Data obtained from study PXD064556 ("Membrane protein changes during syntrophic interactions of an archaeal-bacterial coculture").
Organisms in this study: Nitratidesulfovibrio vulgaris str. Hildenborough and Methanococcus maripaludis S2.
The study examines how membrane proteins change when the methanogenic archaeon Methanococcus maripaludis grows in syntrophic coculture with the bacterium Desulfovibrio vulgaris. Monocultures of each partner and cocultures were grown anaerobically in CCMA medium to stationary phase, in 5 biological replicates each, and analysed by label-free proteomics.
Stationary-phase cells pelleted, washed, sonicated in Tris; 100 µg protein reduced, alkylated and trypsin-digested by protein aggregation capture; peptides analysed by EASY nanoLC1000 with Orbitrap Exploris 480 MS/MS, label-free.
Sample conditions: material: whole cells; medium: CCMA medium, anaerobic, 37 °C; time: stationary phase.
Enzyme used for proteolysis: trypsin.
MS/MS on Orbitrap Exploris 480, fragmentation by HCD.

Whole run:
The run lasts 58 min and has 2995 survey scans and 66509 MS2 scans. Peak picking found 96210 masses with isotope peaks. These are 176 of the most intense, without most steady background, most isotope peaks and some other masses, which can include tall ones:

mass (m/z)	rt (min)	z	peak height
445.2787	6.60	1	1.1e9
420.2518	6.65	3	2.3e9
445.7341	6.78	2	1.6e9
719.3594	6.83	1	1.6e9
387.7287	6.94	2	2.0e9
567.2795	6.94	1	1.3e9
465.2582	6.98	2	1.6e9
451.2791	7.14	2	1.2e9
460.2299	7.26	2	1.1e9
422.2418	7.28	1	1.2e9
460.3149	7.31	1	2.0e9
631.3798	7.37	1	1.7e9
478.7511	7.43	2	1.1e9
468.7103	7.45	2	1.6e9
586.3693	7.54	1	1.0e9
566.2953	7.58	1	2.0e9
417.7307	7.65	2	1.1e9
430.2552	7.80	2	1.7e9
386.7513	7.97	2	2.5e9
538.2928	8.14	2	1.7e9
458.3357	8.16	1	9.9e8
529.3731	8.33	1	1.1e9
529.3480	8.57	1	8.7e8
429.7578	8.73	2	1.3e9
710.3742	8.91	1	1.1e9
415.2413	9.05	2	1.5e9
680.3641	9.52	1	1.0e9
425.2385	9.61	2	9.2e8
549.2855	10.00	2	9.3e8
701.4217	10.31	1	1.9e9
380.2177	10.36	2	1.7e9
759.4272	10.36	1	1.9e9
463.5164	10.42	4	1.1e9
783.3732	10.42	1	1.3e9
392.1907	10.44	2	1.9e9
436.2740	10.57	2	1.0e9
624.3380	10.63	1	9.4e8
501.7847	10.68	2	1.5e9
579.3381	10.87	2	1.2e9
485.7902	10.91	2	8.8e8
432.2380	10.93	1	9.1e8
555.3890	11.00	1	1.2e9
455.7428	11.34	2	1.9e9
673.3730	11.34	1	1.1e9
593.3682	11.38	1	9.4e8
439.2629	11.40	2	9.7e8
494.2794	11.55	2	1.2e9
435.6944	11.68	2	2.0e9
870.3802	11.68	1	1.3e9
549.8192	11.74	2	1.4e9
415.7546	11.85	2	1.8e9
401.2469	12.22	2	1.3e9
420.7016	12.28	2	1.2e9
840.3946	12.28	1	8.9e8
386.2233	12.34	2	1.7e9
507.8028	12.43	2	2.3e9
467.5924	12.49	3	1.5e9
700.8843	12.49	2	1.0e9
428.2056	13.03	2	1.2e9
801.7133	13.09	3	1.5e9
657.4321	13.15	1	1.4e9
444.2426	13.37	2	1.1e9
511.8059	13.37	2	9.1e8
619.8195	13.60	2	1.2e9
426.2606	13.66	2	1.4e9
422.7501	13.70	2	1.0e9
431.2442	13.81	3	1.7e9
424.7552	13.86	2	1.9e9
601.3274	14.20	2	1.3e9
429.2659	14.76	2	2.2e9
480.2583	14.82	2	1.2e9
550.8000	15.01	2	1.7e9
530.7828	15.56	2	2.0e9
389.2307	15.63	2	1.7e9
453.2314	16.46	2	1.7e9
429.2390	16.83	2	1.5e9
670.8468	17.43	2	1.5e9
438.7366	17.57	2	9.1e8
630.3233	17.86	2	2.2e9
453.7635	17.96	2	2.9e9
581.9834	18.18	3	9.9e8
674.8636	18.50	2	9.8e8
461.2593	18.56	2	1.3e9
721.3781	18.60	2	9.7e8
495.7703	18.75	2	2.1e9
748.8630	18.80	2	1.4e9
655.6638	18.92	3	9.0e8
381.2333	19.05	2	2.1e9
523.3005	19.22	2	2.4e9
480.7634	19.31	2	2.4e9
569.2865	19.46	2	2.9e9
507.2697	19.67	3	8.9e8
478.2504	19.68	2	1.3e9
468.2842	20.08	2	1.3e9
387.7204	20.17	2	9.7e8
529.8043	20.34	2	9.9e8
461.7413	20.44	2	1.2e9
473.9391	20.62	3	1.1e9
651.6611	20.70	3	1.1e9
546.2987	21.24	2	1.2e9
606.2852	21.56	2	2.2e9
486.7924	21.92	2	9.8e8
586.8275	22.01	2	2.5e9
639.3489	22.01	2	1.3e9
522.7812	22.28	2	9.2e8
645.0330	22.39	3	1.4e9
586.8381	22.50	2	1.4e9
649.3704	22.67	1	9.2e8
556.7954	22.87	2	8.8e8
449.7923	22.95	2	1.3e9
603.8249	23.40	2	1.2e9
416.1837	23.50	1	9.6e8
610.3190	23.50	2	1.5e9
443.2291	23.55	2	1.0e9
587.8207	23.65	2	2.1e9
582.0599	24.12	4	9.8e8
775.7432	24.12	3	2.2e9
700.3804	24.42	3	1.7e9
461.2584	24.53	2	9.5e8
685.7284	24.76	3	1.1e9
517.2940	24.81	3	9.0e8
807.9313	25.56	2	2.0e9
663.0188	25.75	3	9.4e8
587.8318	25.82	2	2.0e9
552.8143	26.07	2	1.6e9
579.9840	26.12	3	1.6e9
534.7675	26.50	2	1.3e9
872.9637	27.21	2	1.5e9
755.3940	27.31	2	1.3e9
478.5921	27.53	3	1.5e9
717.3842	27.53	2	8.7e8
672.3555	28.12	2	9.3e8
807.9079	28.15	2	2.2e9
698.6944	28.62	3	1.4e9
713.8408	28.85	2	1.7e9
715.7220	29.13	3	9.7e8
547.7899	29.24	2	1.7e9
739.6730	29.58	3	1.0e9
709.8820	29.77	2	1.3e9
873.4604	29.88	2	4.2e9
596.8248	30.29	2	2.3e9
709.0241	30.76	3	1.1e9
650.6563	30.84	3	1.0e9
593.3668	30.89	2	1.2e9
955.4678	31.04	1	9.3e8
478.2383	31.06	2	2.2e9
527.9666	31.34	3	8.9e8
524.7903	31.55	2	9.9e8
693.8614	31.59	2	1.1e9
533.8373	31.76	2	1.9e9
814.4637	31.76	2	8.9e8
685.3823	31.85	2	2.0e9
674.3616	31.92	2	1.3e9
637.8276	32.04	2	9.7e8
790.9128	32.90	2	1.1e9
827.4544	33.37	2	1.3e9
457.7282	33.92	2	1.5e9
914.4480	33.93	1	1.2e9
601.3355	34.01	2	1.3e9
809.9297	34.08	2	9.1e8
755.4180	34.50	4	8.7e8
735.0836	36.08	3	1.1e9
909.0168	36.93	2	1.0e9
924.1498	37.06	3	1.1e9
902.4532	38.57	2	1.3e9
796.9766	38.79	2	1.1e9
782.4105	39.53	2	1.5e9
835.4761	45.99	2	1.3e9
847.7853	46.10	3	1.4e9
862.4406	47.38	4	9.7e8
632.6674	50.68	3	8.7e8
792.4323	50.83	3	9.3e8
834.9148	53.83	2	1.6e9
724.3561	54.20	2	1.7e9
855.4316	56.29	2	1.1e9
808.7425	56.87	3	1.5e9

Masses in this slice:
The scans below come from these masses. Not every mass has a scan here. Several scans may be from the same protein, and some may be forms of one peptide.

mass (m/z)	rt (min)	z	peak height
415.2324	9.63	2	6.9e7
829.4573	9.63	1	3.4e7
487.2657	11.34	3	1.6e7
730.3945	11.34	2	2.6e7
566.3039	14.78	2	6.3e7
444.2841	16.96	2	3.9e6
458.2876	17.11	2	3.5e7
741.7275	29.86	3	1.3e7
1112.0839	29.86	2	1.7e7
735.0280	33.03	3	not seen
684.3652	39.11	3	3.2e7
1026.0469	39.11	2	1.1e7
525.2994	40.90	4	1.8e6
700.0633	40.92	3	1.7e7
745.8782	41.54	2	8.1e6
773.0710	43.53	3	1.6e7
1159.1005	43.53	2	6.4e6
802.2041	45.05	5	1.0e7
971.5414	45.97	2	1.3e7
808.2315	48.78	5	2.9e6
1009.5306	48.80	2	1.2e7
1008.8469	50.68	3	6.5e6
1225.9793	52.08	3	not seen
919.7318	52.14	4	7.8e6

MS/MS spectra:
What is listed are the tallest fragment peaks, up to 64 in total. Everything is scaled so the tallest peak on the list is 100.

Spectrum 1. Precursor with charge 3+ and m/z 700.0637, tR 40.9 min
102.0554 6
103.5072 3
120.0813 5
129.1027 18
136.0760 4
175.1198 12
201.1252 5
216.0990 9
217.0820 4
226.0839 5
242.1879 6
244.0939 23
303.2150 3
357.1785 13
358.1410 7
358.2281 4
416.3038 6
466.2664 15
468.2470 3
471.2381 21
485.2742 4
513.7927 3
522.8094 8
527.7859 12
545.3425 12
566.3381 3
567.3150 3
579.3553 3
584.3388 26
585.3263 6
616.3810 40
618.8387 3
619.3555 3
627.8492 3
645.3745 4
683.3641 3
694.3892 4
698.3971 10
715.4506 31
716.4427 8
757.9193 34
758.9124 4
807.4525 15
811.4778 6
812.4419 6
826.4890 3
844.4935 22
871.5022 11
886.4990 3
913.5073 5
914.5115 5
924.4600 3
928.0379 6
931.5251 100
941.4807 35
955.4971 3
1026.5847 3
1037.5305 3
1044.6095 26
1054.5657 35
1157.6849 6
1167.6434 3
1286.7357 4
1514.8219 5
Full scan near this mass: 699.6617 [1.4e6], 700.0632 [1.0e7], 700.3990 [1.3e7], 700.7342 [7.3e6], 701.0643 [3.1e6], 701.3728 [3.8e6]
Assignments: 175.1198 y(1), 303.2150 y(2), 416.3038 y(3), 545.3425 y(4), 616.3810 y(5), 715.4506 y(6), 358.2281 y(6)^2+, 844.4935 y(7), 931.5251 y(8), 466.2664 y(8)^2+, 1044.6095 y(9), 522.8094 y(9)^2+, 1157.6849 y(10), 579.3553 y(10)^2+, 1286.7357 y(11), 1514.8219 y(13), 757.9193 y(13)^2+, 807.4525 y(14)^2+, 871.5022 y(15)^2+, 928.0379 y(16)^2+, 244.0939 b(2), 357.1785 b(3), 485.2742 b(4), 584.3388 b(5), 812.4419 b(7), 941.4807 b(8), 1054.5657 b(9), 527.7859 b(9)^2+, 1167.6434 b(10), 627.8492 b(11)^2+, 826.4890 y(7)-H2O, 913.5073 y(8)-H2O, 226.0839 b(2)-H2O, 468.2470 b(4)-NH3, 566.3381 b(5)-H2O, 567.3150 b(5)-NH3, 924.4600 b(8)-NH3, 1037.5305 b(9)-NH3, 618.8387 b(11)-H2O^2+, 683.3641 b(12)-H2O^2+, 216.0990 a(2), 694.3892 precursor-NH3^3+, 201.1252 IS internal, 217.0820 SE internal, 242.1879 LK internal, 102.0554 imm E, 914.5115 y(8)-H2O iso1
Assignment: NELKVPMELISEVAELKR (confidence 0.99)
Protein: Pyridoxal 5'-phosphate synthase subunit PdxS (pdxS, Q6M115, Methanococcus maripaludis)

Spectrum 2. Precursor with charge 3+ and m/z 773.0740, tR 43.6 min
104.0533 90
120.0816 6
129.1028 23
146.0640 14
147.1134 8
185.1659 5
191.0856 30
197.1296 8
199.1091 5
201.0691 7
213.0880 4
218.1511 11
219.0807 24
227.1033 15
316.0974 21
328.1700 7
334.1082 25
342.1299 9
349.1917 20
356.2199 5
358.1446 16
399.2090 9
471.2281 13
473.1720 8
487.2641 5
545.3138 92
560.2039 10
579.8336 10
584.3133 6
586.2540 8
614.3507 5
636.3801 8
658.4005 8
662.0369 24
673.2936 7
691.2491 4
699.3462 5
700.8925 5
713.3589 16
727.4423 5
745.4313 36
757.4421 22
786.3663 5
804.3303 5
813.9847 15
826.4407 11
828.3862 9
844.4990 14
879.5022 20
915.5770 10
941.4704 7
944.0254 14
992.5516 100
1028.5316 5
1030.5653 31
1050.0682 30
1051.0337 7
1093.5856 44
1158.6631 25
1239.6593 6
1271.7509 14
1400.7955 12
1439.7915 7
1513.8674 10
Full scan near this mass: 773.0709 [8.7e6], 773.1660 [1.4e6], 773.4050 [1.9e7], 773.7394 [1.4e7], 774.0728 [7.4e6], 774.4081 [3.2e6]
Assignments: 147.1134 y(1), 218.1511 y(2), 349.1917 y(3), 545.3138 y(5), 658.4005 y(6), 745.4313 y(7), 844.4990 y(8), 1030.5653 y(10), 1158.6631 y(11), 579.8336 y(11)^2+, 1271.7509 y(12), 636.3801 y(12)^2+, 1400.7955 y(13), 700.8925 y(13)^2+, 1513.8674 y(14), 757.4421 y(14)^2+, 813.9847 y(15)^2+, 879.5022 y(16)^2+, 944.0254 y(17)^2+, 992.5516 y(18)^2+, 662.0369 y(18)^3+, 1050.0682 y(19)^2+, 1093.5856 y(20)^2+, 219.0807 b(2), 334.1082 b(3), 560.2039 b(5), 691.2491 b(6), 804.3303 b(7), 129.1028 y(1)-H2O, 201.0691 b(2)-H2O, 316.0974 b(3)-H2O, 191.0856 a(2), 197.1296 PV internal, 199.1091 PE-CO internal, 213.0880 DP internal, 227.1033 PE internal, 328.1700 PVM internal, 342.1299 DPE internal, 356.2199 ILE internal, 358.1446 PEM internal, 399.2090 PVMA internal, 471.2281 PEMI internal, 473.1720 DPEM internal, 487.2641 EMIL internal, 584.3133 PEMIL internal, 713.3589 PEMILE internal, 104.0533 imm M
Assignment: MSDPEMILEIKDAVSIPVMAK (confidence 0.99)
Protein: Pyridoxal 5'-phosphate synthase subunit PdxS (pdxS, Q6M115, Methanococcus maripaludis)

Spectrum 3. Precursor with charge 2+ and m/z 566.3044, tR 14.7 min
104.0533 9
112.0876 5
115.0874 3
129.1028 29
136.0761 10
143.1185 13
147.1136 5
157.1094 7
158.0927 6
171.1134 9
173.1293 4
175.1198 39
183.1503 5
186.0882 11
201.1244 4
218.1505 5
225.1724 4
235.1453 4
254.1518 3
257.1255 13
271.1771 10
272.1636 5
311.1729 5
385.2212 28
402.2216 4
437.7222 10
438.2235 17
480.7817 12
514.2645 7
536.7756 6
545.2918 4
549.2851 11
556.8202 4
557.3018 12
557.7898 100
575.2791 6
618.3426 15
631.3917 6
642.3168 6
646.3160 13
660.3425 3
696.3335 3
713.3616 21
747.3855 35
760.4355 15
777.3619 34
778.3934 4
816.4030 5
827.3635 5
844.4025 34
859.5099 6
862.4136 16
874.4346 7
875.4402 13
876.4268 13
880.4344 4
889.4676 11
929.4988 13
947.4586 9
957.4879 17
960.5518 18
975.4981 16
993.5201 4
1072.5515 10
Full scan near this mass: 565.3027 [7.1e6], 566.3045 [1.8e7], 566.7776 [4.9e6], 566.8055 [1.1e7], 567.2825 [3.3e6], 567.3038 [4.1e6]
Assignments: 175.1198 y(1), 618.3426 y(6), 747.3855 y(7), 862.4136 y(8), 975.4981 y(9), 385.2212 b(3), 514.2645 b(4), 713.3616 b(7), 844.4025 b(8), 957.4879 b(9), 157.1094 y(1)-H2O, 158.0927 y(1)-NH3, 271.1771 y(2)-NH3, 402.2216 y(3)-NH3, 696.3335 b(7)-NH3, 816.4030 a(8), 557.3018 precursor-H2O^2+, 557.7898 precursor-NH3^2+, 104.0533 imm M, 112.0876 imm R-NH3
Assignment: RIDEGAAMIR (confidence 0.99)
Protein: Pyridoxal 5'-phosphate synthase subunit PdxS (pdxS, Q6M115, Methanococcus maripaludis)
Likely also present: AVTVENLTKR/2 at m/z 565.83, with 171.1134 b(2), 272.1636 b(3), 631.3917 y(5), 760.4355 y(6), 859.5099 y(7), 960.5518 y(8)

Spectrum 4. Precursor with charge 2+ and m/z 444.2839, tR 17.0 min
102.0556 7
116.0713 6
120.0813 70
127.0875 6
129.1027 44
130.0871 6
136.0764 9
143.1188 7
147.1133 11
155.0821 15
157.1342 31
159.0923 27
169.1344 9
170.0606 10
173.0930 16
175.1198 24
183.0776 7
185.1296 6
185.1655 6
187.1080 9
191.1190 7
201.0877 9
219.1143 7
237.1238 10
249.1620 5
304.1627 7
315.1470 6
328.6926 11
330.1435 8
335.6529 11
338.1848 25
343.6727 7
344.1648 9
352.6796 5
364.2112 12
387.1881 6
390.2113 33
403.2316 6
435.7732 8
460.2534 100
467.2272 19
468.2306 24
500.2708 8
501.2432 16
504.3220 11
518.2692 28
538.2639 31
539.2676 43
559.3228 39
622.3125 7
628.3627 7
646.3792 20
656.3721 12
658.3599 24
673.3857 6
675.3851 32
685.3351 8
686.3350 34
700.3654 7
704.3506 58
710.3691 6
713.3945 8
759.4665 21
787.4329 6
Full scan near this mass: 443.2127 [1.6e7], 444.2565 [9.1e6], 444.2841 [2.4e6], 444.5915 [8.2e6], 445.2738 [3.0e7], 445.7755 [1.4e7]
Assignments: 147.1133 y(1), 646.3792 y(6), 759.4665 y(7), 628.3627 b(6), 129.1027 y(1)-H2O, 130.0871 y(1)-NH3, 435.7732 precursor-NH3^2+
Assignment: KLGTDLLK (confidence 0.85); alternatively KIGTVELK (confidence 0.05)
Protein: Pyridoxal 5'-phosphate synthase subunit PdxS (pdxS, Q6M115, Methanococcus maripaludis)
Likely also present: KVYINGPVGVER/3 at m/z 444.26, with 175.1198 y(1), 304.1627 y(2), 403.2316 y(3), 460.2534 y(4), 504.3220 b(4), 559.3228 y(5), 656.3721 y(6), 675.3851 b(6), 713.3945 y(7)

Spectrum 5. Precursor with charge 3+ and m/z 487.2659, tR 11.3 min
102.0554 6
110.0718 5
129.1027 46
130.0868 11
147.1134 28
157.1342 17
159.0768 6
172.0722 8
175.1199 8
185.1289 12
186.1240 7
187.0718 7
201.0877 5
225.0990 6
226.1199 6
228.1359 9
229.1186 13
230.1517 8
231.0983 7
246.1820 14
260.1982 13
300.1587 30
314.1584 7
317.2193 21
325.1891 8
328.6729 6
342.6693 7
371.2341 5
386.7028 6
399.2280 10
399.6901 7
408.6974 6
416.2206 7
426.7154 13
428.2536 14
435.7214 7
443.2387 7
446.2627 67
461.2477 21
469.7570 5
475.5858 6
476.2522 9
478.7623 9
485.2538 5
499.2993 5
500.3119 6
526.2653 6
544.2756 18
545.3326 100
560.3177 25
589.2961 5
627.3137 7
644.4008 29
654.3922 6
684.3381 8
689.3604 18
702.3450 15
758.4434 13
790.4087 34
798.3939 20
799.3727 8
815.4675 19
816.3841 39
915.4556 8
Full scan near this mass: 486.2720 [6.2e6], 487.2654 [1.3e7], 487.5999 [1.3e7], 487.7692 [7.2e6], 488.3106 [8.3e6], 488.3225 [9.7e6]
Assignments: 147.1134 y(1), 246.1820 y(2), 317.2193 y(3), 446.2627 y(4), 545.3326 y(5), 644.4008 y(6), 758.4434 y(7), 815.4675 y(8), 230.1517 b(2), 544.2756 b(6), 702.3450 b(8), 816.3841 b(9), 408.6974 b(9)^2+, 915.4556 b(10), 129.1027 y(1)-H2O, 130.0868 y(1)-NH3, 428.2536 y(4)-H2O, 399.2280 y(8)-H2O^2+, 478.7623 y(10)-NH3^2+, 526.2653 b(6)-H2O, 627.3137 b(7)-H2O, 314.1584 b(7)-H2O^2+, 684.3381 b(8)-H2O, 342.6693 b(8)-H2O^2+, 399.6901 b(9)-H2O^2+, 159.0768 GT internal, 172.0722 GN internal, 186.1240 KG internal, 187.0718 GE internal, 201.0877 EA internal, 229.1186 VE internal, 300.1587 VEA internal, 102.0554 imm E
Assignment: TKGEAGTGNVVEAVK (confidence 0.99)
Protein: Pyridoxal 5'-phosphate synthase subunit PdxS (pdxS, Q6M115, Methanococcus maripaludis)

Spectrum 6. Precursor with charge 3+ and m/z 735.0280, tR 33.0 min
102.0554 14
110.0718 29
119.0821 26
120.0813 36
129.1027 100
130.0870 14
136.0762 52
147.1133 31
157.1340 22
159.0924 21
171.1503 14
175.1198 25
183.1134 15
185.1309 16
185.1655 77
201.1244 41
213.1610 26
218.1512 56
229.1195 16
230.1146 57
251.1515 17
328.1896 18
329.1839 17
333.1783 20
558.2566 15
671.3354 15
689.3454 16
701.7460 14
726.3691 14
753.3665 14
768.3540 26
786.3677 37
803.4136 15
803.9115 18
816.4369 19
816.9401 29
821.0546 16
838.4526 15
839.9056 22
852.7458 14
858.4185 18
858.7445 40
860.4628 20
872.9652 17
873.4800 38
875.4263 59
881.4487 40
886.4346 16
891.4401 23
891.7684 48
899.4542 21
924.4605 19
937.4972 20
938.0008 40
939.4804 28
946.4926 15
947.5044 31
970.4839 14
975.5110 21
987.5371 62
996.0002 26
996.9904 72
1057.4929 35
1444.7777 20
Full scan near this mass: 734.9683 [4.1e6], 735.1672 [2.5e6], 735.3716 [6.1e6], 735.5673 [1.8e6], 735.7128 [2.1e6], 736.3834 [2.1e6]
Assignments: -
Assignment: no reliable match

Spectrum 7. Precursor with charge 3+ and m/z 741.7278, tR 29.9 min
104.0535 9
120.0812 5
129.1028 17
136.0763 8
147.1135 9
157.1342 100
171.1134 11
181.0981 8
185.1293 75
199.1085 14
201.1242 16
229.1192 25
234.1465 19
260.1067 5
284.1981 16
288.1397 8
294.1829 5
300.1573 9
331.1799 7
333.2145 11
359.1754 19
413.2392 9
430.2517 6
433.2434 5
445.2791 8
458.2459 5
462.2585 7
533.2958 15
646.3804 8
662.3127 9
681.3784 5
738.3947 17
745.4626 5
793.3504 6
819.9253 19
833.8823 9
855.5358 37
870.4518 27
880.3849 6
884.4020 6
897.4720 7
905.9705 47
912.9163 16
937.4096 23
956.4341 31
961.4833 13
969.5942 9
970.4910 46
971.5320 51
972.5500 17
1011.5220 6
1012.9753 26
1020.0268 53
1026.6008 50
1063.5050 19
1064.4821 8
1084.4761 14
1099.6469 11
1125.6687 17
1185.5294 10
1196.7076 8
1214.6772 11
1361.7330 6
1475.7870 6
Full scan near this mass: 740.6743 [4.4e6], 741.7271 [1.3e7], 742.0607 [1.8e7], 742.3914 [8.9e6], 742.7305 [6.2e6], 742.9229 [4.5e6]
Assignments: 147.1135 y(1), 234.1465 y(2), 333.2145 y(3), 462.2585 y(4), 533.2958 y(5), 646.3804 y(6), 1099.6469 y(10), 1214.6772 y(11), 1361.7330 y(12), 681.3784 y(12)^2+, 1475.7870 y(13), 738.3947 y(13)^2+, 819.9253 y(14)^2+, 870.4518 y(15)^2+, 905.9705 y(16)^2+, 970.4910 y(17)^2+, 1020.0268 y(18)^2+, 185.1293 b(2), 284.1981 b(3), 413.2392 b(4), 129.1028 y(1)-H2O, 961.4833 y(17)-H2O^2+, 157.1342 a(2), 201.1242 VE-CO internal, 229.1192 VE internal, 300.1573 VEA internal, 120.0812 imm F, 136.0763 imm Y
Assignment: AIVEATYNFDKPEVIAEVSK (confidence 0.99)
Protein: Pyridoxal 5'-phosphate synthase subunit PdxS (pdxS, Q6M115, Methanococcus maripaludis)
Likely also present: VGMAVGNPTLVAGLGK/2 at m/z 742.42, with 288.1397 b(3), 359.1754 b(4), 445.2791 y(5), 458.2459 b(5), 855.5358 y(9), 1026.6008 y(11), 1125.6687 y(12), 1196.7076 y(13)

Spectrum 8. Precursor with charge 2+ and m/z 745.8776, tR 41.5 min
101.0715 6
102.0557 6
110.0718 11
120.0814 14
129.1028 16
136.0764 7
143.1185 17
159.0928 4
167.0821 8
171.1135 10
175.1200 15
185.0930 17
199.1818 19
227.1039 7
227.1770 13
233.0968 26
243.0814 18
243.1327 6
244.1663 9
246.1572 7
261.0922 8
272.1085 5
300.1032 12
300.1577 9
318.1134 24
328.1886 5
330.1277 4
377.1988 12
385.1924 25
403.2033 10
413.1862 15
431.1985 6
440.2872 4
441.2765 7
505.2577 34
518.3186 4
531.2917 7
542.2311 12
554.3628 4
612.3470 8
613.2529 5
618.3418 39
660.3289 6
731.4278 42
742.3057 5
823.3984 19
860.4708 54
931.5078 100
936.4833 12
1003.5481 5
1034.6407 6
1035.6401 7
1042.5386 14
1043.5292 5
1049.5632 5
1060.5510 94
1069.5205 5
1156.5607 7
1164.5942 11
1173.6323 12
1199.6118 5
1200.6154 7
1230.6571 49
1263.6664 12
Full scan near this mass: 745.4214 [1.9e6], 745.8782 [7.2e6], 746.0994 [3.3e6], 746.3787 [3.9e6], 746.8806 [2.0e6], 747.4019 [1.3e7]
Assignments: 175.1200 y(1), 246.1572 y(2), 377.1988 y(3), 505.2577 y(4), 618.3418 y(5), 731.4278 y(6), 860.4708 y(7), 931.5078 y(8), 1060.5510 y(9), 1173.6323 y(10), 1230.6571 y(11), 261.0922 b(2), 318.1134 b(3), 431.1985 b(4), 1042.5386 y(9)-H2O, 1043.5292 y(9)-NH3, 243.0814 b(2)-H2O, 300.1032 b(3)-H2O, 413.1862 b(4)-H2O, 542.2311 b(5)-H2O, 742.3057 b(7)-H2O, 102.0557 a(1), 233.0968 a(2), 403.2033 a(4), 143.1185 GL-CO internal, 171.1135 GL internal, 300.1577 GLE internal, 101.0715 imm Q
Assignment: EMGLEAELIQMAR (confidence 0.99)
Protein: Pyridoxal 5'-phosphate synthase subunit PdxS (pdxS, Q6M115, Methanococcus maripaludis)
Likely also present: LIVDLIYEGGLER/2 at m/z 745.42, with 227.1770 b(2), 441.2765 b(4), 531.2917 y(5), 823.3984 y(7), 936.4833 y(8), 1049.5632 y(9), 1164.5942 y(10), 1263.6664 y(11)

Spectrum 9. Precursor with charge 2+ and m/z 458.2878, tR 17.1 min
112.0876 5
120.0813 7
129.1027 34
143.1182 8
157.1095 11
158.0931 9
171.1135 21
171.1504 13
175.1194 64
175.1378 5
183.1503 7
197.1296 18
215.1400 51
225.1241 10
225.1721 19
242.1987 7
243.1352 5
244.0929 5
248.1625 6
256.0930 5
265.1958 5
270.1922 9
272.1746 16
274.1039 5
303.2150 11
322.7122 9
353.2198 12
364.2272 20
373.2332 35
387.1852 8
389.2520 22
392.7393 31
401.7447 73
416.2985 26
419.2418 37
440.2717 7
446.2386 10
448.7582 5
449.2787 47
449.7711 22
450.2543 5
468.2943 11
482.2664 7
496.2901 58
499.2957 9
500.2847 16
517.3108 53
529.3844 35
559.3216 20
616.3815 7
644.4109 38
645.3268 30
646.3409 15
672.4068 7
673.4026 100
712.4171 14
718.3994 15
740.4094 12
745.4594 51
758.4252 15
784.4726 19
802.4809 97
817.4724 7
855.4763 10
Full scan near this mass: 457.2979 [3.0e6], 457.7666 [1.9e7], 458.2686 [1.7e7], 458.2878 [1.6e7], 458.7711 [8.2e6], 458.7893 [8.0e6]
Assignments: 175.1194 y(1), 303.2150 y(2), 416.2985 y(3), 529.3844 y(4), 265.1958 y(4)^2+, 644.4109 y(5), 322.7122 y(5)^2+, 745.4594 y(6), 373.2332 y(6)^2+, 802.4809 y(7), 401.7447 y(7)^2+, 171.1135 b(2), 387.1852 b(4), 157.1095 y(1)-H2O, 158.0931 y(1)-NH3, 364.2272 y(6)-H2O^2+, 784.4726 y(7)-H2O, 392.7393 y(7)-H2O^2+, 482.2664 b(5)-H2O, 143.1182 a(2), 449.2787 precursor-H2O^2+, 449.7711 precursor-NH3^2+, 256.0930 GTD-H2O internal, 274.1039 GTD internal, 112.0876 imm R-NH3
Assignment: LGTDLLKR (confidence 0.99)
Protein: Pyridoxal 5'-phosphate synthase subunit PdxS (pdxS, Q6M115, Methanococcus maripaludis)
Likely also present: RIPEPFR/2 at m/z 457.77, with 270.1922 b(2), 419.2418 y(3), 496.2901 b(4), 740.4094 b(6), 758.4252 y(6)

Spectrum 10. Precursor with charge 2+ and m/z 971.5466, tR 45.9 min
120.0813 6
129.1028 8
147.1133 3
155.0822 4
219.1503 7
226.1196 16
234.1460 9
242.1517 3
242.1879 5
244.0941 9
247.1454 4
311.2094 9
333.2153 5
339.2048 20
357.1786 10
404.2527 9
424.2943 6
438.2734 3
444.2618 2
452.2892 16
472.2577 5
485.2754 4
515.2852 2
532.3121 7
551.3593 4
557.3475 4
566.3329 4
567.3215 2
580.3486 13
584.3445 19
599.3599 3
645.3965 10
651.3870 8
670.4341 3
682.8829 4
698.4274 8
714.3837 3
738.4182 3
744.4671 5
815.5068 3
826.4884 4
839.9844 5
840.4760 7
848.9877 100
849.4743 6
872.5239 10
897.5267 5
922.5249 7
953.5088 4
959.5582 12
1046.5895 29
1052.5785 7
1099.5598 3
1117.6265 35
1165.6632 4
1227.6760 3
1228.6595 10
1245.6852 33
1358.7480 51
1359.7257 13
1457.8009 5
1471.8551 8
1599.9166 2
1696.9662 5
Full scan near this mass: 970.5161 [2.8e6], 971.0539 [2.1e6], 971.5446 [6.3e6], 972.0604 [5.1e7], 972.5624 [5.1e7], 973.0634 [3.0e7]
Relative to scan 1, this peptide measures about 156.09 Da lighter. Recurring here: that scan's b(2), b(3), b(4) and b(5).
Assignments: 147.1133 y(1), 1457.8009 y(13), 244.0941 b(2), 357.1786 b(3), 485.2754 b(4), 584.3445 b(5), 129.1028 y(1)-H2O, 242.1879 y(2)-H2O, 566.3329 b(5)-H2O, 567.3215 b(5)-NH3
Assignment: NELKVPMELISEVAELK (confidence 0.90)
Protein: Pyridoxal 5'-phosphate synthase subunit PdxS (pdxS, Q6M115, Methanococcus maripaludis)
Likely also present: VFPGALLQASSGAVLQAVSK/2 at m/z 972.06, with 234.1460 y(2), 247.1454 b(2), 333.2153 y(3), 404.2527 y(4), 472.2577 b(5), 532.3121 y(5), 645.3965 y(6), 698.4274 b(7), 744.4671 y(7), 815.5068 y(8), 826.4884 b(8), 872.5239 y(9), 897.5267 b(9), 959.5582 y(10), 1046.5895 y(11), 1117.6265 y(12), 1245.6852 y(13), 1471.8551 y(15), 1599.9166 y(17), 1696.9662 y(18)

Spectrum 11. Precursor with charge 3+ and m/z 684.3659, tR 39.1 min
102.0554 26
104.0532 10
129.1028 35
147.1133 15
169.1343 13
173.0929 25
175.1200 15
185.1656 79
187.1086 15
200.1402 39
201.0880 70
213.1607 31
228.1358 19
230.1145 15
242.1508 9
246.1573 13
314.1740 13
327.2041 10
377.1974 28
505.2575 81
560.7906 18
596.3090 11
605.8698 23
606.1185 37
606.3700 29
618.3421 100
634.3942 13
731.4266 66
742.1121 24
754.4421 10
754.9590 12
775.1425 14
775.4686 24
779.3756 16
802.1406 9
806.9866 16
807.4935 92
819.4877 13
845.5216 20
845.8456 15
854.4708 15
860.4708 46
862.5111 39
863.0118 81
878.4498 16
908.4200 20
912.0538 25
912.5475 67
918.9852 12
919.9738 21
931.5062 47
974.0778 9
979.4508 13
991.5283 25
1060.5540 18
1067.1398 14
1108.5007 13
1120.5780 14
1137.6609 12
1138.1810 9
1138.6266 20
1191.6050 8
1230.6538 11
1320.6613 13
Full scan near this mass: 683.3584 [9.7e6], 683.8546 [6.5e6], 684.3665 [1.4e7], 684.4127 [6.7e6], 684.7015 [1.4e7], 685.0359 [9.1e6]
Relative to scan 8, this peptide measures about 560.34 Da heavier. Shared peaks include that scan's y(3), y(4), y(5), y(6), y(7), y(8), y(9) and y(11). Moved by the same mass: that scan's b(3) to 878.4498 (b(8) here), b(4) to 991.5283 (b(9) here).
Assignments: 175.1200 y(1), 246.1573 y(2), 377.1974 y(3), 505.2575 y(4), 618.3421 y(5), 731.4266 y(6), 860.4708 y(7), 931.5062 y(8), 1060.5540 y(9), 1230.6538 y(11), 919.9738 y(16)^2+, 213.1607 b(2), 878.4498 b(8), 991.5283 b(9), 1120.5780 b(10), 560.7906 b(10)^2+, 1191.6050 b(11), 596.3090 b(11)^2+, 1320.6613 b(12), 185.1656 a(2), 314.1740 LEA internal, 102.0554 imm E, 104.0532 imm M
Assignment: VIGYKEMGLEAELIQMAR (confidence 0.99)
Protein: Pyridoxal 5'-phosphate synthase subunit PdxS (pdxS, Q6M115, Methanococcus maripaludis)

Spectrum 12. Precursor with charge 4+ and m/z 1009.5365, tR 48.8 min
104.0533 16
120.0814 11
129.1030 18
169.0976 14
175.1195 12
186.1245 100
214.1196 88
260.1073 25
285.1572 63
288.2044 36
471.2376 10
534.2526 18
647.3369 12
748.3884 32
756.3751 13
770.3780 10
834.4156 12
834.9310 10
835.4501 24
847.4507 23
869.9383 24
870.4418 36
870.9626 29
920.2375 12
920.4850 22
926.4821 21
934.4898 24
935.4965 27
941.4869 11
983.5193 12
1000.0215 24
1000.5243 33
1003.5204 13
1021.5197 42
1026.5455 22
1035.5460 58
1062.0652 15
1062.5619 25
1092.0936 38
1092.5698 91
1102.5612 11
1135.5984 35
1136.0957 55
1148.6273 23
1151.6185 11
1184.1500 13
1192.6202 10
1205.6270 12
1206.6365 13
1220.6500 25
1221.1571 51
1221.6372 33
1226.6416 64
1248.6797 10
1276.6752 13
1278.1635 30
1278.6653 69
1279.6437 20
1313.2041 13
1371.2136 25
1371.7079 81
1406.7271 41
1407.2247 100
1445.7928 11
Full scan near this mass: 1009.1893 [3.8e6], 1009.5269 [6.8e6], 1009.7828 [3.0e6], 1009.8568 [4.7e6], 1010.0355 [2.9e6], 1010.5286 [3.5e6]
Assignments: 175.1195 y(1), 288.2044 y(2), 835.4501 y(16)^2+, 870.9626 y(17)^2+, 935.4965 y(18)^2+, 1000.0215 y(19)^2+, 1035.5460 y(20)^2+, 1092.0936 y(21)^2+, 1148.6273 y(22)^2+, 1184.1500 y(23)^2+, 770.3780 b(14)^2+, 834.4156 b(15)^2+, 869.9383 b(16)^2+, 926.4821 b(17)^2+, 1026.5455 y(20)-H2O^2+, 647.3369 b(12)-H2O^2+, 104.0533 imm M, 870.4418 b(16)^2+ iso1, 1000.5243 y(19)^2+ iso1
Assignment: MVKHGVVMDVTNVEQALIAEEAGATAVMALERVPADIR via the M+1 peak (confidence 0.90)
Protein: Pyridoxal 5'-phosphate synthase subunit PdxS (pdxS, Q6M115, Methanococcus maripaludis)

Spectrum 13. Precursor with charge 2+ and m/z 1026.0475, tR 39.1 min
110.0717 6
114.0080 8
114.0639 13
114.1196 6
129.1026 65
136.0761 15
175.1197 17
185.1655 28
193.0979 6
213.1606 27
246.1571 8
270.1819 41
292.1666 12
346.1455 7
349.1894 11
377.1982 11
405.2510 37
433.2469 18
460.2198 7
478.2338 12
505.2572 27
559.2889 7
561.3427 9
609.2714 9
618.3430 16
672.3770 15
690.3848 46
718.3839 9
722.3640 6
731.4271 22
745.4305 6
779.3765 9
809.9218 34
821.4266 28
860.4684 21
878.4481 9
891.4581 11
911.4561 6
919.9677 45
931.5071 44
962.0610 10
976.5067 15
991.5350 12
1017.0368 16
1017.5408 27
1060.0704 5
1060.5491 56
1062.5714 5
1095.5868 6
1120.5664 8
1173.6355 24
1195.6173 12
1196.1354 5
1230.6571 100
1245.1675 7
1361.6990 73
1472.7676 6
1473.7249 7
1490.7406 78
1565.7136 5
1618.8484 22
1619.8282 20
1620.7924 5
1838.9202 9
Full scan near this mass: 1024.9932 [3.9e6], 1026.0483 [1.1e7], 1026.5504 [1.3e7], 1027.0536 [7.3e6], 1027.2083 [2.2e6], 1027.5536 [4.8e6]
Same neutral mass as scan 11, at another charge and at about the same time. Shared peaks include scan 11's y(4), y(5), y(6), y(7), y(8), y(9), y(11) and y(16)^2+.
Assignments: 175.1197 y(1), 246.1571 y(2), 377.1982 y(3), 505.2572 y(4), 618.3430 y(5), 731.4271 y(6), 860.4684 y(7), 931.5071 y(8), 1060.5491 y(9), 1173.6355 y(10), 1230.6571 y(11), 1361.6990 y(12), 1490.7406 y(13), 1618.8484 y(14), 809.9218 y(14)^2+, 891.4581 y(15)^2+, 1838.9202 y(16), 919.9677 y(16)^2+, 976.5067 y(17)^2+, 213.1606 b(2), 270.1819 b(3), 433.2469 b(4), 561.3427 b(5), 690.3848 b(6), 821.4266 b(7), 878.4481 b(8), 991.5350 b(9), 1120.5664 b(10), 1473.7249 y(13)-NH3, 911.4561 y(16)-NH3^2+, 672.3770 b(6)-H2O, 185.1655 a(2), 405.2510 a(4), 1017.0368 precursor-H2O^2+, 292.1666 YK internal, 349.1894 GYK internal, 478.2338 GYKE internal, 136.0761 imm Y, 1017.5408 precursor-H2O^2+ iso1
Assignment: VIGYKEMGLEAELIQMAR (confidence 0.99)
Protein: Pyridoxal 5'-phosphate synthase subunit PdxS (pdxS, Q6M115, Methanococcus maripaludis)

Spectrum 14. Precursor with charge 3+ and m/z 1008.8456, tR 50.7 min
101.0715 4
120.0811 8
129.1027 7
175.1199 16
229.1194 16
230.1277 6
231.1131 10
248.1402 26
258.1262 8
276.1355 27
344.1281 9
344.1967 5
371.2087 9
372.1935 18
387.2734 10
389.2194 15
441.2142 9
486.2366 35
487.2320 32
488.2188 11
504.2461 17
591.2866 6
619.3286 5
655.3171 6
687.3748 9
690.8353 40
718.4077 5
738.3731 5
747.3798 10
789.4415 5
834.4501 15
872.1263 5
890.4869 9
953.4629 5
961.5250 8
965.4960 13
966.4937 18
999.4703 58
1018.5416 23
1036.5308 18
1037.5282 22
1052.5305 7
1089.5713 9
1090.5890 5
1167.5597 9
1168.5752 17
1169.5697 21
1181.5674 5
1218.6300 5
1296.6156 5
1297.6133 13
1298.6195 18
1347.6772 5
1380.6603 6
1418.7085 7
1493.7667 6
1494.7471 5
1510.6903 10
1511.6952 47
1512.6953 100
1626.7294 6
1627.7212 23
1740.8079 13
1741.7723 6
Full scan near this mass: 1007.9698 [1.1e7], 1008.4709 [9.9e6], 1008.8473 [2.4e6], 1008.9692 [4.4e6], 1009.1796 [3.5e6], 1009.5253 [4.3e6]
Assignments: 175.1199 y(1), 619.3286 y(5), 718.4077 y(6), 789.4415 y(7), 890.4869 y(8), 961.5250 y(9), 1018.5416 y(10), 1089.5713 y(11), 1218.6300 y(12), 1347.6772 y(13), 1418.7085 y(14), 1036.5308 y(20)^2+, 738.3731 b(7), 953.4629 b(9), 1052.5305 b(10), 1181.5674 b(11), 591.2866 b(11)^2+, 655.3171 b(12)^2+, 1380.6603 b(13), 690.8353 b(13)^2+, 1493.7667 b(14), 747.3798 b(14)^2+, 101.0715 imm Q
Assignment: HGVVMDVTNVEQALIAEEAGATAVMALER (confidence 0.99)
Protein: Pyridoxal 5'-phosphate synthase subunit PdxS (pdxS, Q6M115, Methanococcus maripaludis)

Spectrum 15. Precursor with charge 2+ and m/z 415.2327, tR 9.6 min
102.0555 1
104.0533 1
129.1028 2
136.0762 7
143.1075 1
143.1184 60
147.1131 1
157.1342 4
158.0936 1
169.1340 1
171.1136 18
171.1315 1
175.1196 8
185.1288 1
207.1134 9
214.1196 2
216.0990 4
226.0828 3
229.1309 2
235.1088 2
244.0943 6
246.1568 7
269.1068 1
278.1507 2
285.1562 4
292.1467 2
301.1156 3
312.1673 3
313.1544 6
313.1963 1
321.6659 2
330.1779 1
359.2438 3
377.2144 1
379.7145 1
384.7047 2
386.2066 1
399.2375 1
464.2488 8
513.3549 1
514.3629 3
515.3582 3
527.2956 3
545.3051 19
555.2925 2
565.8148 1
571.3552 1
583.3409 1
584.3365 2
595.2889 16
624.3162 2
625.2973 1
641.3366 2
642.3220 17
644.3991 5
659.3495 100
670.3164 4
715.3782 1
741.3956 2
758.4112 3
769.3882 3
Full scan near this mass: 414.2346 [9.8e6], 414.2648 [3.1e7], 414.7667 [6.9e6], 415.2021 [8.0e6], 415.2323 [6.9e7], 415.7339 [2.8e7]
Assignments: 175.1196 y(1), 246.1568 y(2), 359.2438 y(3), 545.3051 y(5), 659.3495 y(6), 330.1779 y(6)^2+, 758.4112 y(7), 379.7145 y(7)^2+, 171.1136 b(2), 285.1562 b(3), 158.0936 y(1)-NH3, 229.1309 y(2)-NH3, 399.2375 y(4)-NH3, 527.2956 y(5)-H2O, 641.3366 y(6)-H2O, 642.3220 y(6)-NH3, 321.6659 y(6)-NH3^2+, 741.3956 y(7)-NH3, 143.1184 a(2), 157.1342 IA-CO internal, 185.1288 IA internal, 214.1196 VN internal, 216.0990 NE-CO internal, 226.0828 NE-H2O internal, 244.0943 NE internal, 301.1156 NEG internal, 102.0555 imm E
Assignment: AVNEGIAR (confidence 0.99)
Protein: Pyridoxal 5'-phosphate synthase subunit PdxS (pdxS, Q6M115, Methanococcus maripaludis)

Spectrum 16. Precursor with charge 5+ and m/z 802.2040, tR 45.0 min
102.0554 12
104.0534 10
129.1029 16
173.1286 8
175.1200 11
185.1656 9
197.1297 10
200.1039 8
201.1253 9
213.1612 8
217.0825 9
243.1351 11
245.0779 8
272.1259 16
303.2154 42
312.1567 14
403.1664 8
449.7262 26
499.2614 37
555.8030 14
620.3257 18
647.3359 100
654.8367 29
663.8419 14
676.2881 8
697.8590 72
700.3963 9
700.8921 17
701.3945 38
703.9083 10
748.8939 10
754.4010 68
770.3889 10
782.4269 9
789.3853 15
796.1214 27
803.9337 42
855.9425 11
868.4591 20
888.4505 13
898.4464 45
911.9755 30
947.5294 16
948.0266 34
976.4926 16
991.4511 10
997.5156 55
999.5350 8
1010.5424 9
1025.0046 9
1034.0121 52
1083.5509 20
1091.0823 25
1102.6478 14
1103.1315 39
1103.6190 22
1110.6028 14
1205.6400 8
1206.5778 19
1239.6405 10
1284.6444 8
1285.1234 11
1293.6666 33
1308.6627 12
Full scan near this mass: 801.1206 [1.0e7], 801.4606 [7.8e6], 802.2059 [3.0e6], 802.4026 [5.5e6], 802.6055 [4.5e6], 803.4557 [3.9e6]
Assignments: 175.1200 y(1), 303.2154 y(2), 782.4269 y(6), 1010.5424 y(8), 1293.6666 y(11), 647.3359 y(11)^2+, 697.8590 y(12)^2+, 754.4010 y(13)^2+, 803.9337 y(14)^2+, 868.4591 y(15)^2+, 911.9755 y(16)^2+, 976.4926 y(17)^2+, 1034.0121 y(18)^2+, 1083.5509 y(19)^2+, 1206.5778 y(21)^2+, 770.3889 b(7), 898.4464 b(8), 449.7262 b(8)^2+, 997.5156 b(9), 499.2614 b(9)^2+, 1110.6028 b(10), 555.8030 b(10)^2+, 1239.6405 b(11), 620.3257 b(11)^2+, 663.8419 b(12)^2+, 748.8939 b(14)^2+, 855.9425 b(16)^2+, 1025.0046 y(18)-H2O^2+, 1308.6627 b(12)-H2O, 654.8367 b(12)-H2O^2+, 173.1286 SI-CO internal, 185.1656 VL-CO internal, 200.1039 AQ internal, 201.1253 SI internal, 213.1612 VL internal, 217.0825 ES internal, 243.1351 LE internal, 245.0779 DE internal, 272.1259 GVD internal, 403.1664 GVDM internal, 102.0554 imm E, 104.0534 imm M
Assignment: IGHYVEAQVLESIGVDMVDESEVLTPADEVNHIDKR (confidence 0.99)
Protein: Pyridoxal 5'-phosphate synthase subunit PdxS (pdxS, Q6M115, Methanococcus maripaludis)

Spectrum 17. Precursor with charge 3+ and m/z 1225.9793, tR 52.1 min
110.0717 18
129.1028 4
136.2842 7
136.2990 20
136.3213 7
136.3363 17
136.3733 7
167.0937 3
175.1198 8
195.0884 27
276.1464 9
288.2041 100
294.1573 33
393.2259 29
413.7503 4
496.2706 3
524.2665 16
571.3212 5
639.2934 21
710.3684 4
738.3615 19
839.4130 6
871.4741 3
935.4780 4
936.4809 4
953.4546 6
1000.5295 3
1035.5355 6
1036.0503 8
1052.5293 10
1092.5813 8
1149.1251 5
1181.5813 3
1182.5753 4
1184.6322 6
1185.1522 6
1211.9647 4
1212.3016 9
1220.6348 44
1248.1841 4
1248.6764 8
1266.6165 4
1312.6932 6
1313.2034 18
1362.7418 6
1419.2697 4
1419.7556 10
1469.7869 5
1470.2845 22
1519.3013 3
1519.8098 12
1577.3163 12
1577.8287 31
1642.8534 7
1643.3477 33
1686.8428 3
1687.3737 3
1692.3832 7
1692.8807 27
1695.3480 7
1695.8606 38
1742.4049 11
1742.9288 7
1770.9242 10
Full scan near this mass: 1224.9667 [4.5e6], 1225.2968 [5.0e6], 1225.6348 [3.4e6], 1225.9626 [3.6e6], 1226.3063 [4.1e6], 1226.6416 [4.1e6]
Against scan 14, the neutral mass is about 651.40 Da heavier. The peaks in common include scan 14's b(7), b(9), b(10) and y(1).
Assignments: 175.1198 y(1), 288.2041 y(2), 571.3212 y(5), 413.7503 y(7)^2+, 1035.5355 y(20)^2+, 1248.1841 y(24)^2+, 1312.6932 y(25)^2+, 1469.7869 y(28)^2+, 1519.3013 y(29)^2+, 195.0884 b(2), 294.1573 b(3), 393.2259 b(4), 524.2665 b(5), 639.2934 b(6), 738.3615 b(7), 839.4130 b(8), 953.4546 b(9), 1052.5293 b(10), 276.1464 b(3)-H2O, 1742.4049 b(34)-H2O^2+, 167.0937 a(2), 496.2706 a(5), 710.3684 a(7), 110.0717 imm H, 1248.6764 y(24)^2+ iso1, 1313.2034 y(25)^2+ iso1
Assignment: HGVVMDVTNVEQALIAEEAGATAVMALERVPADIR (confidence 0.90)
Protein: Pyridoxal 5'-phosphate synthase subunit PdxS (pdxS, Q6M115, Methanococcus maripaludis)

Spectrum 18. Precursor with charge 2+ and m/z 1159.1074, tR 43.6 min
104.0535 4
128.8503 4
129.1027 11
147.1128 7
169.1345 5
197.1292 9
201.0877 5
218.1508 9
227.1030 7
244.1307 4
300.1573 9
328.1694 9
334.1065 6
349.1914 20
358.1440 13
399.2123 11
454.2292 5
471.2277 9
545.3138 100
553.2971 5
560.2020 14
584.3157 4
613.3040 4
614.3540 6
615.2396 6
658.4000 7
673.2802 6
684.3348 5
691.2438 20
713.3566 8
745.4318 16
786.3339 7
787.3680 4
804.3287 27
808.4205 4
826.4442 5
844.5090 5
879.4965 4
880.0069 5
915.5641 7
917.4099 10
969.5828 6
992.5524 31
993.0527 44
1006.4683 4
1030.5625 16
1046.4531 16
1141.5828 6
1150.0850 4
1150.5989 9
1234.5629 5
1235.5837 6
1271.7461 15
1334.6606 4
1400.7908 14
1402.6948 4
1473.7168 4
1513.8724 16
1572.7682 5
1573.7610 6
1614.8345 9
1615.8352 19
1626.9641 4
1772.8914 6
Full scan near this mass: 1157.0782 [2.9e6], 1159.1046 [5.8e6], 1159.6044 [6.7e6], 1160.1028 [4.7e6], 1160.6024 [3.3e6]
The same neutral mass as scan 2, in a different charge state and at about the same time. Recurring here: scan 2's y(7), y(8), y(10), y(12), y(13), y(14), y(16)^2+ and y(18)^2+.
Assignments: 147.1128 y(1), 218.1508 y(2), 349.1914 y(3), 545.3138 y(5), 658.4000 y(6), 745.4318 y(7), 844.5090 y(8), 1030.5625 y(10), 1271.7461 y(12), 1400.7908 y(13), 1513.8724 y(14), 1626.9641 y(15), 879.4965 y(16)^2+, 992.5524 y(18)^2+, 334.1065 b(3), 560.2020 b(5), 691.2438 b(6), 804.3287 b(7), 917.4099 b(8), 1046.4531 b(9), 1473.7168 b(13), 1572.7682 b(14), 1772.8914 b(16), 129.1027 y(1)-H2O, 1150.0850 precursor-H2O^2+, 1150.5989 precursor-NH3^2+, 169.1345 PV-CO internal, 197.1292 PV internal, 227.1030 PE internal, 244.1307 KD internal, 328.1694 PVM internal, 358.1440 PEM internal, 471.2277 PEMI internal, 584.3157 PEMIL internal, 713.3566 PEMILE internal, 104.0535 imm M, 993.0527 y(18)^2+ iso1, 1573.7610 b(14) iso1
Assignment: MSDPEMILEIKDAVSIPVMAK (confidence 0.99)
Protein: Pyridoxal 5'-phosphate synthase subunit PdxS (pdxS, Q6M115, Methanococcus maripaludis)

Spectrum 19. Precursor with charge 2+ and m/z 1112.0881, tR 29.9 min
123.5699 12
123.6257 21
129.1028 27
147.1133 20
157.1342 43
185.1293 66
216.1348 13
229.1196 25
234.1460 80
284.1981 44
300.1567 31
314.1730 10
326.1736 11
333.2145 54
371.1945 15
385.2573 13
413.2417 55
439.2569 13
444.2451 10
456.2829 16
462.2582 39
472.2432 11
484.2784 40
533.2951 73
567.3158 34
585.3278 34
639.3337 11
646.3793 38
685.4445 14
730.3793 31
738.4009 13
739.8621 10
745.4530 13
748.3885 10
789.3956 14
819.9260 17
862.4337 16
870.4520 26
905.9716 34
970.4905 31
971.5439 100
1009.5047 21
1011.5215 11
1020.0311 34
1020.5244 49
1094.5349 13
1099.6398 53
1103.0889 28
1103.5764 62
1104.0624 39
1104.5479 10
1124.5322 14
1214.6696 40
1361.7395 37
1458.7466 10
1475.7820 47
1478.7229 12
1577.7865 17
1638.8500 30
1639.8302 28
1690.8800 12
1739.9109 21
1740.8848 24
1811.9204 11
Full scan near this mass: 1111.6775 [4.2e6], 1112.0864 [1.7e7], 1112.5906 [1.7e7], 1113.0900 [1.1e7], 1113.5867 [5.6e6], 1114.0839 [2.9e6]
Same neutral mass as scan 7, in a different charge state and at about the same time. Shared peaks include that scan's y(12), y(13), y(13)^2+, y(14)^2+, y(15)^2+, y(16)^2+, y(17)^2+ and y(18)^2+.
Assignments: 147.1133 y(1), 234.1460 y(2), 333.2145 y(3), 462.2582 y(4), 533.2951 y(5), 646.3793 y(6), 745.4530 y(7), 971.5439 y(9), 1099.6398 y(10), 1214.6696 y(11), 1361.7395 y(12), 1475.7820 y(13), 738.4009 y(13)^2+, 1638.8500 y(14), 819.9260 y(14)^2+, 870.4520 y(15)^2+, 905.9716 y(16)^2+, 970.4905 y(17)^2+, 1020.0311 y(18)^2+, 185.1293 b(2), 284.1981 b(3), 413.2417 b(4), 484.2784 b(5), 585.3278 b(6), 748.3885 b(7), 862.4337 b(8), 1009.5047 b(9), 1124.5322 b(10), 1478.7229 b(13), 739.8621 b(13)^2+, 1577.7865 b(14), 789.3956 b(14)^2+, 1690.8800 b(15), 129.1028 y(1)-H2O, 216.1348 y(2)-H2O, 444.2451 y(4)-H2O, 1458.7466 y(13)-NH3, 567.3158 b(6)-H2O, 730.3793 b(7)-H2O, 157.1342 a(2), 456.2829 a(5), 1103.0889 precursor-H2O^2+, 1103.5764 precursor-NH3^2+, 229.1196 VE internal, 300.1567 VEA internal, 314.1730 IAE internal, 326.1736 PEV internal, 439.2569 PEVI internal, 639.3337 PEVIAE internal, 1020.5244 y(18)^2+ iso1
Assignment: AIVEATYNFDKPEVIAEVSK (confidence 0.99)
Protein: Pyridoxal 5'-phosphate synthase subunit PdxS (pdxS, Q6M115, Methanococcus maripaludis)

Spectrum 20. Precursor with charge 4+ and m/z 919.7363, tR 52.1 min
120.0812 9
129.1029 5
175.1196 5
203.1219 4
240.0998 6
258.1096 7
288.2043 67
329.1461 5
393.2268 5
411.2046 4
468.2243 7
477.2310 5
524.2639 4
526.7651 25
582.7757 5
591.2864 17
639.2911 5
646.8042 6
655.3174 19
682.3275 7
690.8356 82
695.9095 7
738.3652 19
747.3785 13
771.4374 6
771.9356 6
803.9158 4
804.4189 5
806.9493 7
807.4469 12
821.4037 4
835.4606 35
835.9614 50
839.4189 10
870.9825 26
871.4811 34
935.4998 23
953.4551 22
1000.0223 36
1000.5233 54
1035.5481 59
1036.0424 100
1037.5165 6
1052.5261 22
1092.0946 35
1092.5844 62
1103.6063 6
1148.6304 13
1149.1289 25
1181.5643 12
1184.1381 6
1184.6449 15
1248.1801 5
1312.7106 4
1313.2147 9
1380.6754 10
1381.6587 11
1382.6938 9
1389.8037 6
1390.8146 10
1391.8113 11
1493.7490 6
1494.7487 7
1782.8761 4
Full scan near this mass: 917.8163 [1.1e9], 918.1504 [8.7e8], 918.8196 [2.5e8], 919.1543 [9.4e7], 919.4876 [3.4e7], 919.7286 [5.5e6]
The same neutral mass as scan 17, in a different charge state and at about the same time. Recurring here: scan 17's b(7), b(8), b(9), b(10), y(1), y(2), y(20)^2+ and y(24)^2+.
Assignments: 175.1196 y(1), 288.2043 y(2), 771.4374 y(14)^2+, 806.9493 y(15)^2+, 835.4606 y(16)^2+, 870.9825 y(17)^2+, 935.4998 y(18)^2+, 1000.0223 y(19)^2+, 1035.5481 y(20)^2+, 1092.0946 y(21)^2+, 1148.6304 y(22)^2+, 1184.1381 y(23)^2+, 1248.1801 y(24)^2+, 393.2268 b(4), 524.2639 b(5), 639.2911 b(6), 738.3652 b(7), 839.4189 b(8), 953.4551 b(9), 477.2310 b(9)^2+, 1052.5261 b(10), 526.7651 b(10)^2+, 1181.5643 b(11), 591.2864 b(11)^2+, 655.3174 b(12)^2+, 1380.6754 b(13), 690.8356 b(13)^2+, 1493.7490 b(14), 747.3785 b(14)^2+, 803.9158 b(15)^2+, 821.4037 b(8)-H2O, 411.2046 b(8)-H2O^2+, 468.2243 b(9)-H2O^2+, 582.7757 b(11)-NH3^2+, 646.8042 b(12)-NH3^2+, 682.3275 b(13)-NH3^2+, 1494.7487 b(29)-H2O^2+, 240.0998 EQ-H2O internal, 258.1096 EQ internal, 329.1461 EQA internal, 771.9356 y(14)^2+ iso1, 804.4189 b(15)^2+ iso1, 807.4469 y(15)^2+ iso1, 835.9614 y(16)^2+ iso1, 871.4811 y(17)^2+ iso1, 1000.5233 y(19)^2+ iso1, 1036.0424 y(20)^2+ iso1, 1149.1289 y(22)^2+ iso1, 1184.6449 y(23)^2+ iso1
Assignment: HGVVMDVTNVEQALIAEEAGATAVMALERVPADIR (confidence 0.99)
Protein: Pyridoxal 5'-phosphate synthase subunit PdxS (pdxS, Q6M115, Methanococcus maripaludis)

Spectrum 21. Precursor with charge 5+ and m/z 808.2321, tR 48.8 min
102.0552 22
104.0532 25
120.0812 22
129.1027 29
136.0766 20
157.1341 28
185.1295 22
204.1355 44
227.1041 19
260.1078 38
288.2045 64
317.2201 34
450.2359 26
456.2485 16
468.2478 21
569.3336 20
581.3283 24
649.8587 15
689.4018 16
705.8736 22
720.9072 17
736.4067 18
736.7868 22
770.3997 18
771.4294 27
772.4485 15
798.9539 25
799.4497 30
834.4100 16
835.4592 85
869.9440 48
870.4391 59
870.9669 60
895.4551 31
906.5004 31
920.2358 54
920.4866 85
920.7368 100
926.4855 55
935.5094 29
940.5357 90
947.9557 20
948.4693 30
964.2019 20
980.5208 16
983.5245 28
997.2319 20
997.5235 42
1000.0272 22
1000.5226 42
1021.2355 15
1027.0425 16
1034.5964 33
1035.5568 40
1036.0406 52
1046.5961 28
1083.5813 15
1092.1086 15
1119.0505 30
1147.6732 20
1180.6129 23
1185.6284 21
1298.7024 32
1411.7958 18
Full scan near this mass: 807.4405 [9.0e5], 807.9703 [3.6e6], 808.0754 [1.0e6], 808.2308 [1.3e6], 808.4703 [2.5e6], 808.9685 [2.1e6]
Assignments: 288.2045 y(2), 720.9072 y(13)^2+, 771.4294 y(14)^2+, 835.4592 y(16)^2+, 870.9669 y(17)^2+, 935.5094 y(18)^2+, 1000.0272 y(19)^2+, 1035.5568 y(20)^2+, 705.8736 b(13)^2+, 770.3997 b(14)^2+, 834.4100 b(15)^2+, 869.9440 b(16)^2+, 926.4855 b(17)^2+, 456.2485 y(4)-H2O, 1027.0425 y(20)-NH3^2+, 1083.5813 y(21)-NH3^2+, 1180.6129 b(11)-NH3, 102.0552 imm E, 104.0532 imm M, 870.4391 b(16)^2+ iso1, 1000.5226 y(19)^2+ iso1
Assignment: MVKHGVVMDVTNVEQALIAEEAGATAVMALERVPADIR via the M+3 peak (confidence 0.90)
Protein: Pyridoxal 5'-phosphate synthase subunit PdxS (pdxS, Q6M115, Methanococcus maripaludis)

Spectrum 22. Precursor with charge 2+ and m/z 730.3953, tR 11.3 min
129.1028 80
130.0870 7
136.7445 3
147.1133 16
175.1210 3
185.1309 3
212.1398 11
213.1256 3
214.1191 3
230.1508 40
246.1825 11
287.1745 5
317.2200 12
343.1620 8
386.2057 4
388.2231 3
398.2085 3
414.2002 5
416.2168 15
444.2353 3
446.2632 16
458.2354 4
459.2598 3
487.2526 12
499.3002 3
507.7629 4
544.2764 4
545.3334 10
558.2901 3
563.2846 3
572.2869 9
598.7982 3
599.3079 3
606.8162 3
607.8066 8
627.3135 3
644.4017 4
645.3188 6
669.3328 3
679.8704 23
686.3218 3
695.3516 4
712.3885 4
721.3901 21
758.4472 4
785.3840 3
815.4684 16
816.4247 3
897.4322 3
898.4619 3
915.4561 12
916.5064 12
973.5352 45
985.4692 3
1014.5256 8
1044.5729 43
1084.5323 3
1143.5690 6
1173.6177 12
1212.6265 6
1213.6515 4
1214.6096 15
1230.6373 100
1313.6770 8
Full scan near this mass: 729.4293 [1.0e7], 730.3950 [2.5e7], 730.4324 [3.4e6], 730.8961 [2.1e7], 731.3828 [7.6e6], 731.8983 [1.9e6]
The same neutral mass as scan 5, in a different charge state and at about the same time. Shared peaks include scan 5's y(1), y(2), y(3), y(4), y(5), y(6), y(7) and y(8).
Assignments: 147.1133 y(1), 246.1825 y(2), 317.2200 y(3), 446.2632 y(4), 545.3334 y(5), 644.4017 y(6), 758.4472 y(7), 815.4684 y(8), 916.5064 y(9), 973.5352 y(10), 1044.5729 y(11), 1173.6177 y(12), 1230.6373 y(13), 679.8704 y(14)^2+, 230.1508 b(2), 287.1745 b(3), 416.2168 b(4), 487.2526 b(5), 544.2764 b(6), 645.3188 b(7), 915.4561 b(10), 458.2354 b(10)^2+, 1014.5256 b(11), 507.7629 b(11)^2+, 1143.5690 b(12), 572.2869 b(12)^2+, 1214.6096 b(13), 607.8066 b(13)^2+, 1313.6770 b(14), 129.1028 y(1)-H2O, 130.0870 y(1)-NH3, 1212.6265 y(13)-H2O, 606.8162 y(13)-H2O^2+, 212.1398 b(2)-H2O, 213.1256 b(2)-NH3, 398.2085 b(4)-H2O, 627.3135 b(7)-H2O, 343.1620 b(8)-NH3^2+, 563.2846 b(12)-H2O^2+, 598.7982 b(13)-H2O^2+, 388.2231 a(4), 459.2598 a(5), 721.3901 precursor-H2O^2+, 214.1191 NV internal, 386.2057 KGEA internal
Assignment: TKGEAGTGNVVEAVK (confidence 0.99)
Protein: Pyridoxal 5'-phosphate synthase subunit PdxS (pdxS, Q6M115, Methanococcus maripaludis)

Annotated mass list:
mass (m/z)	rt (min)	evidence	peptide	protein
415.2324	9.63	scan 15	AVNEGIAR	pdxS
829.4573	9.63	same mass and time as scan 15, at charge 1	AVNEGIAR	pdxS
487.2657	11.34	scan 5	TKGEAGTGNVVEAVK	pdxS
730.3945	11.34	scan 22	TKGEAGTGNVVEAVK	pdxS
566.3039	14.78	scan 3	RIDEGAAMIR	pdxS
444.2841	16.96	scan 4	KLGTDLLK	pdxS
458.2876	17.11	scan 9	LGTDLLKR	pdxS
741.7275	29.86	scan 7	AIVEATYNFDKPEVIAEVSK	pdxS
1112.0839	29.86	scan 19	AIVEATYNFDKPEVIAEVSK	pdxS
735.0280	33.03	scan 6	unlabelled	-
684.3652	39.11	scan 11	VIGYKEMGLEAELIQMAR	pdxS
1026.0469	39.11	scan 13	VIGYKEMGLEAELIQMAR	pdxS
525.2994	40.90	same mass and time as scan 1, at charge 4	NELKVPMELISEVAELKR	pdxS
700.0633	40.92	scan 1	NELKVPMELISEVAELKR	pdxS
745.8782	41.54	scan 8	EMGLEAELIQMAR	pdxS
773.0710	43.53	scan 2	MSDPEMILEIKDAVSIPVMAK	pdxS
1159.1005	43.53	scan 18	MSDPEMILEIKDAVSIPVMAK	pdxS
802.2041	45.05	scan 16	IGHYVEAQVLESIGVDMVDESEVLTPADEVNHIDKR	pdxS
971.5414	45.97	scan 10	NELKVPMELISEVAELK	pdxS
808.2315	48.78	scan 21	MVKHGVVMDVTNVEQALIAEEAGATAVMALERVPADIR via the M+3 peak	pdxS
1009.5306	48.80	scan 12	MVKHGVVMDVTNVEQALIAEEAGATAVMALERVPADIR via the M+1 peak	pdxS
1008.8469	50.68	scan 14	HGVVMDVTNVEQALIAEEAGATAVMALER	pdxS
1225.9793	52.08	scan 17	HGVVMDVTNVEQALIAEEAGATAVMALERVPADIR	pdxS
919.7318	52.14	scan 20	HGVVMDVTNVEQALIAEEAGATAVMALERVPADIR	pdxS

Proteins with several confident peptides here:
- Scans 1, 2, 3, 4, 5, 7, 8, 9, 10, 11, 12, 13, 14, 15, 16, 17, 18, 19, 20, 21 and 22: 15 peptides of Pyridoxal 5'-phosphate synthase subunit PdxS (pdxS, Q6M115, Methanococcus maripaludis). These scans cover residues 3-11, 16-53, 61-81, 84-119, 138-162, 166-209 and 255-274 of its 299 residues.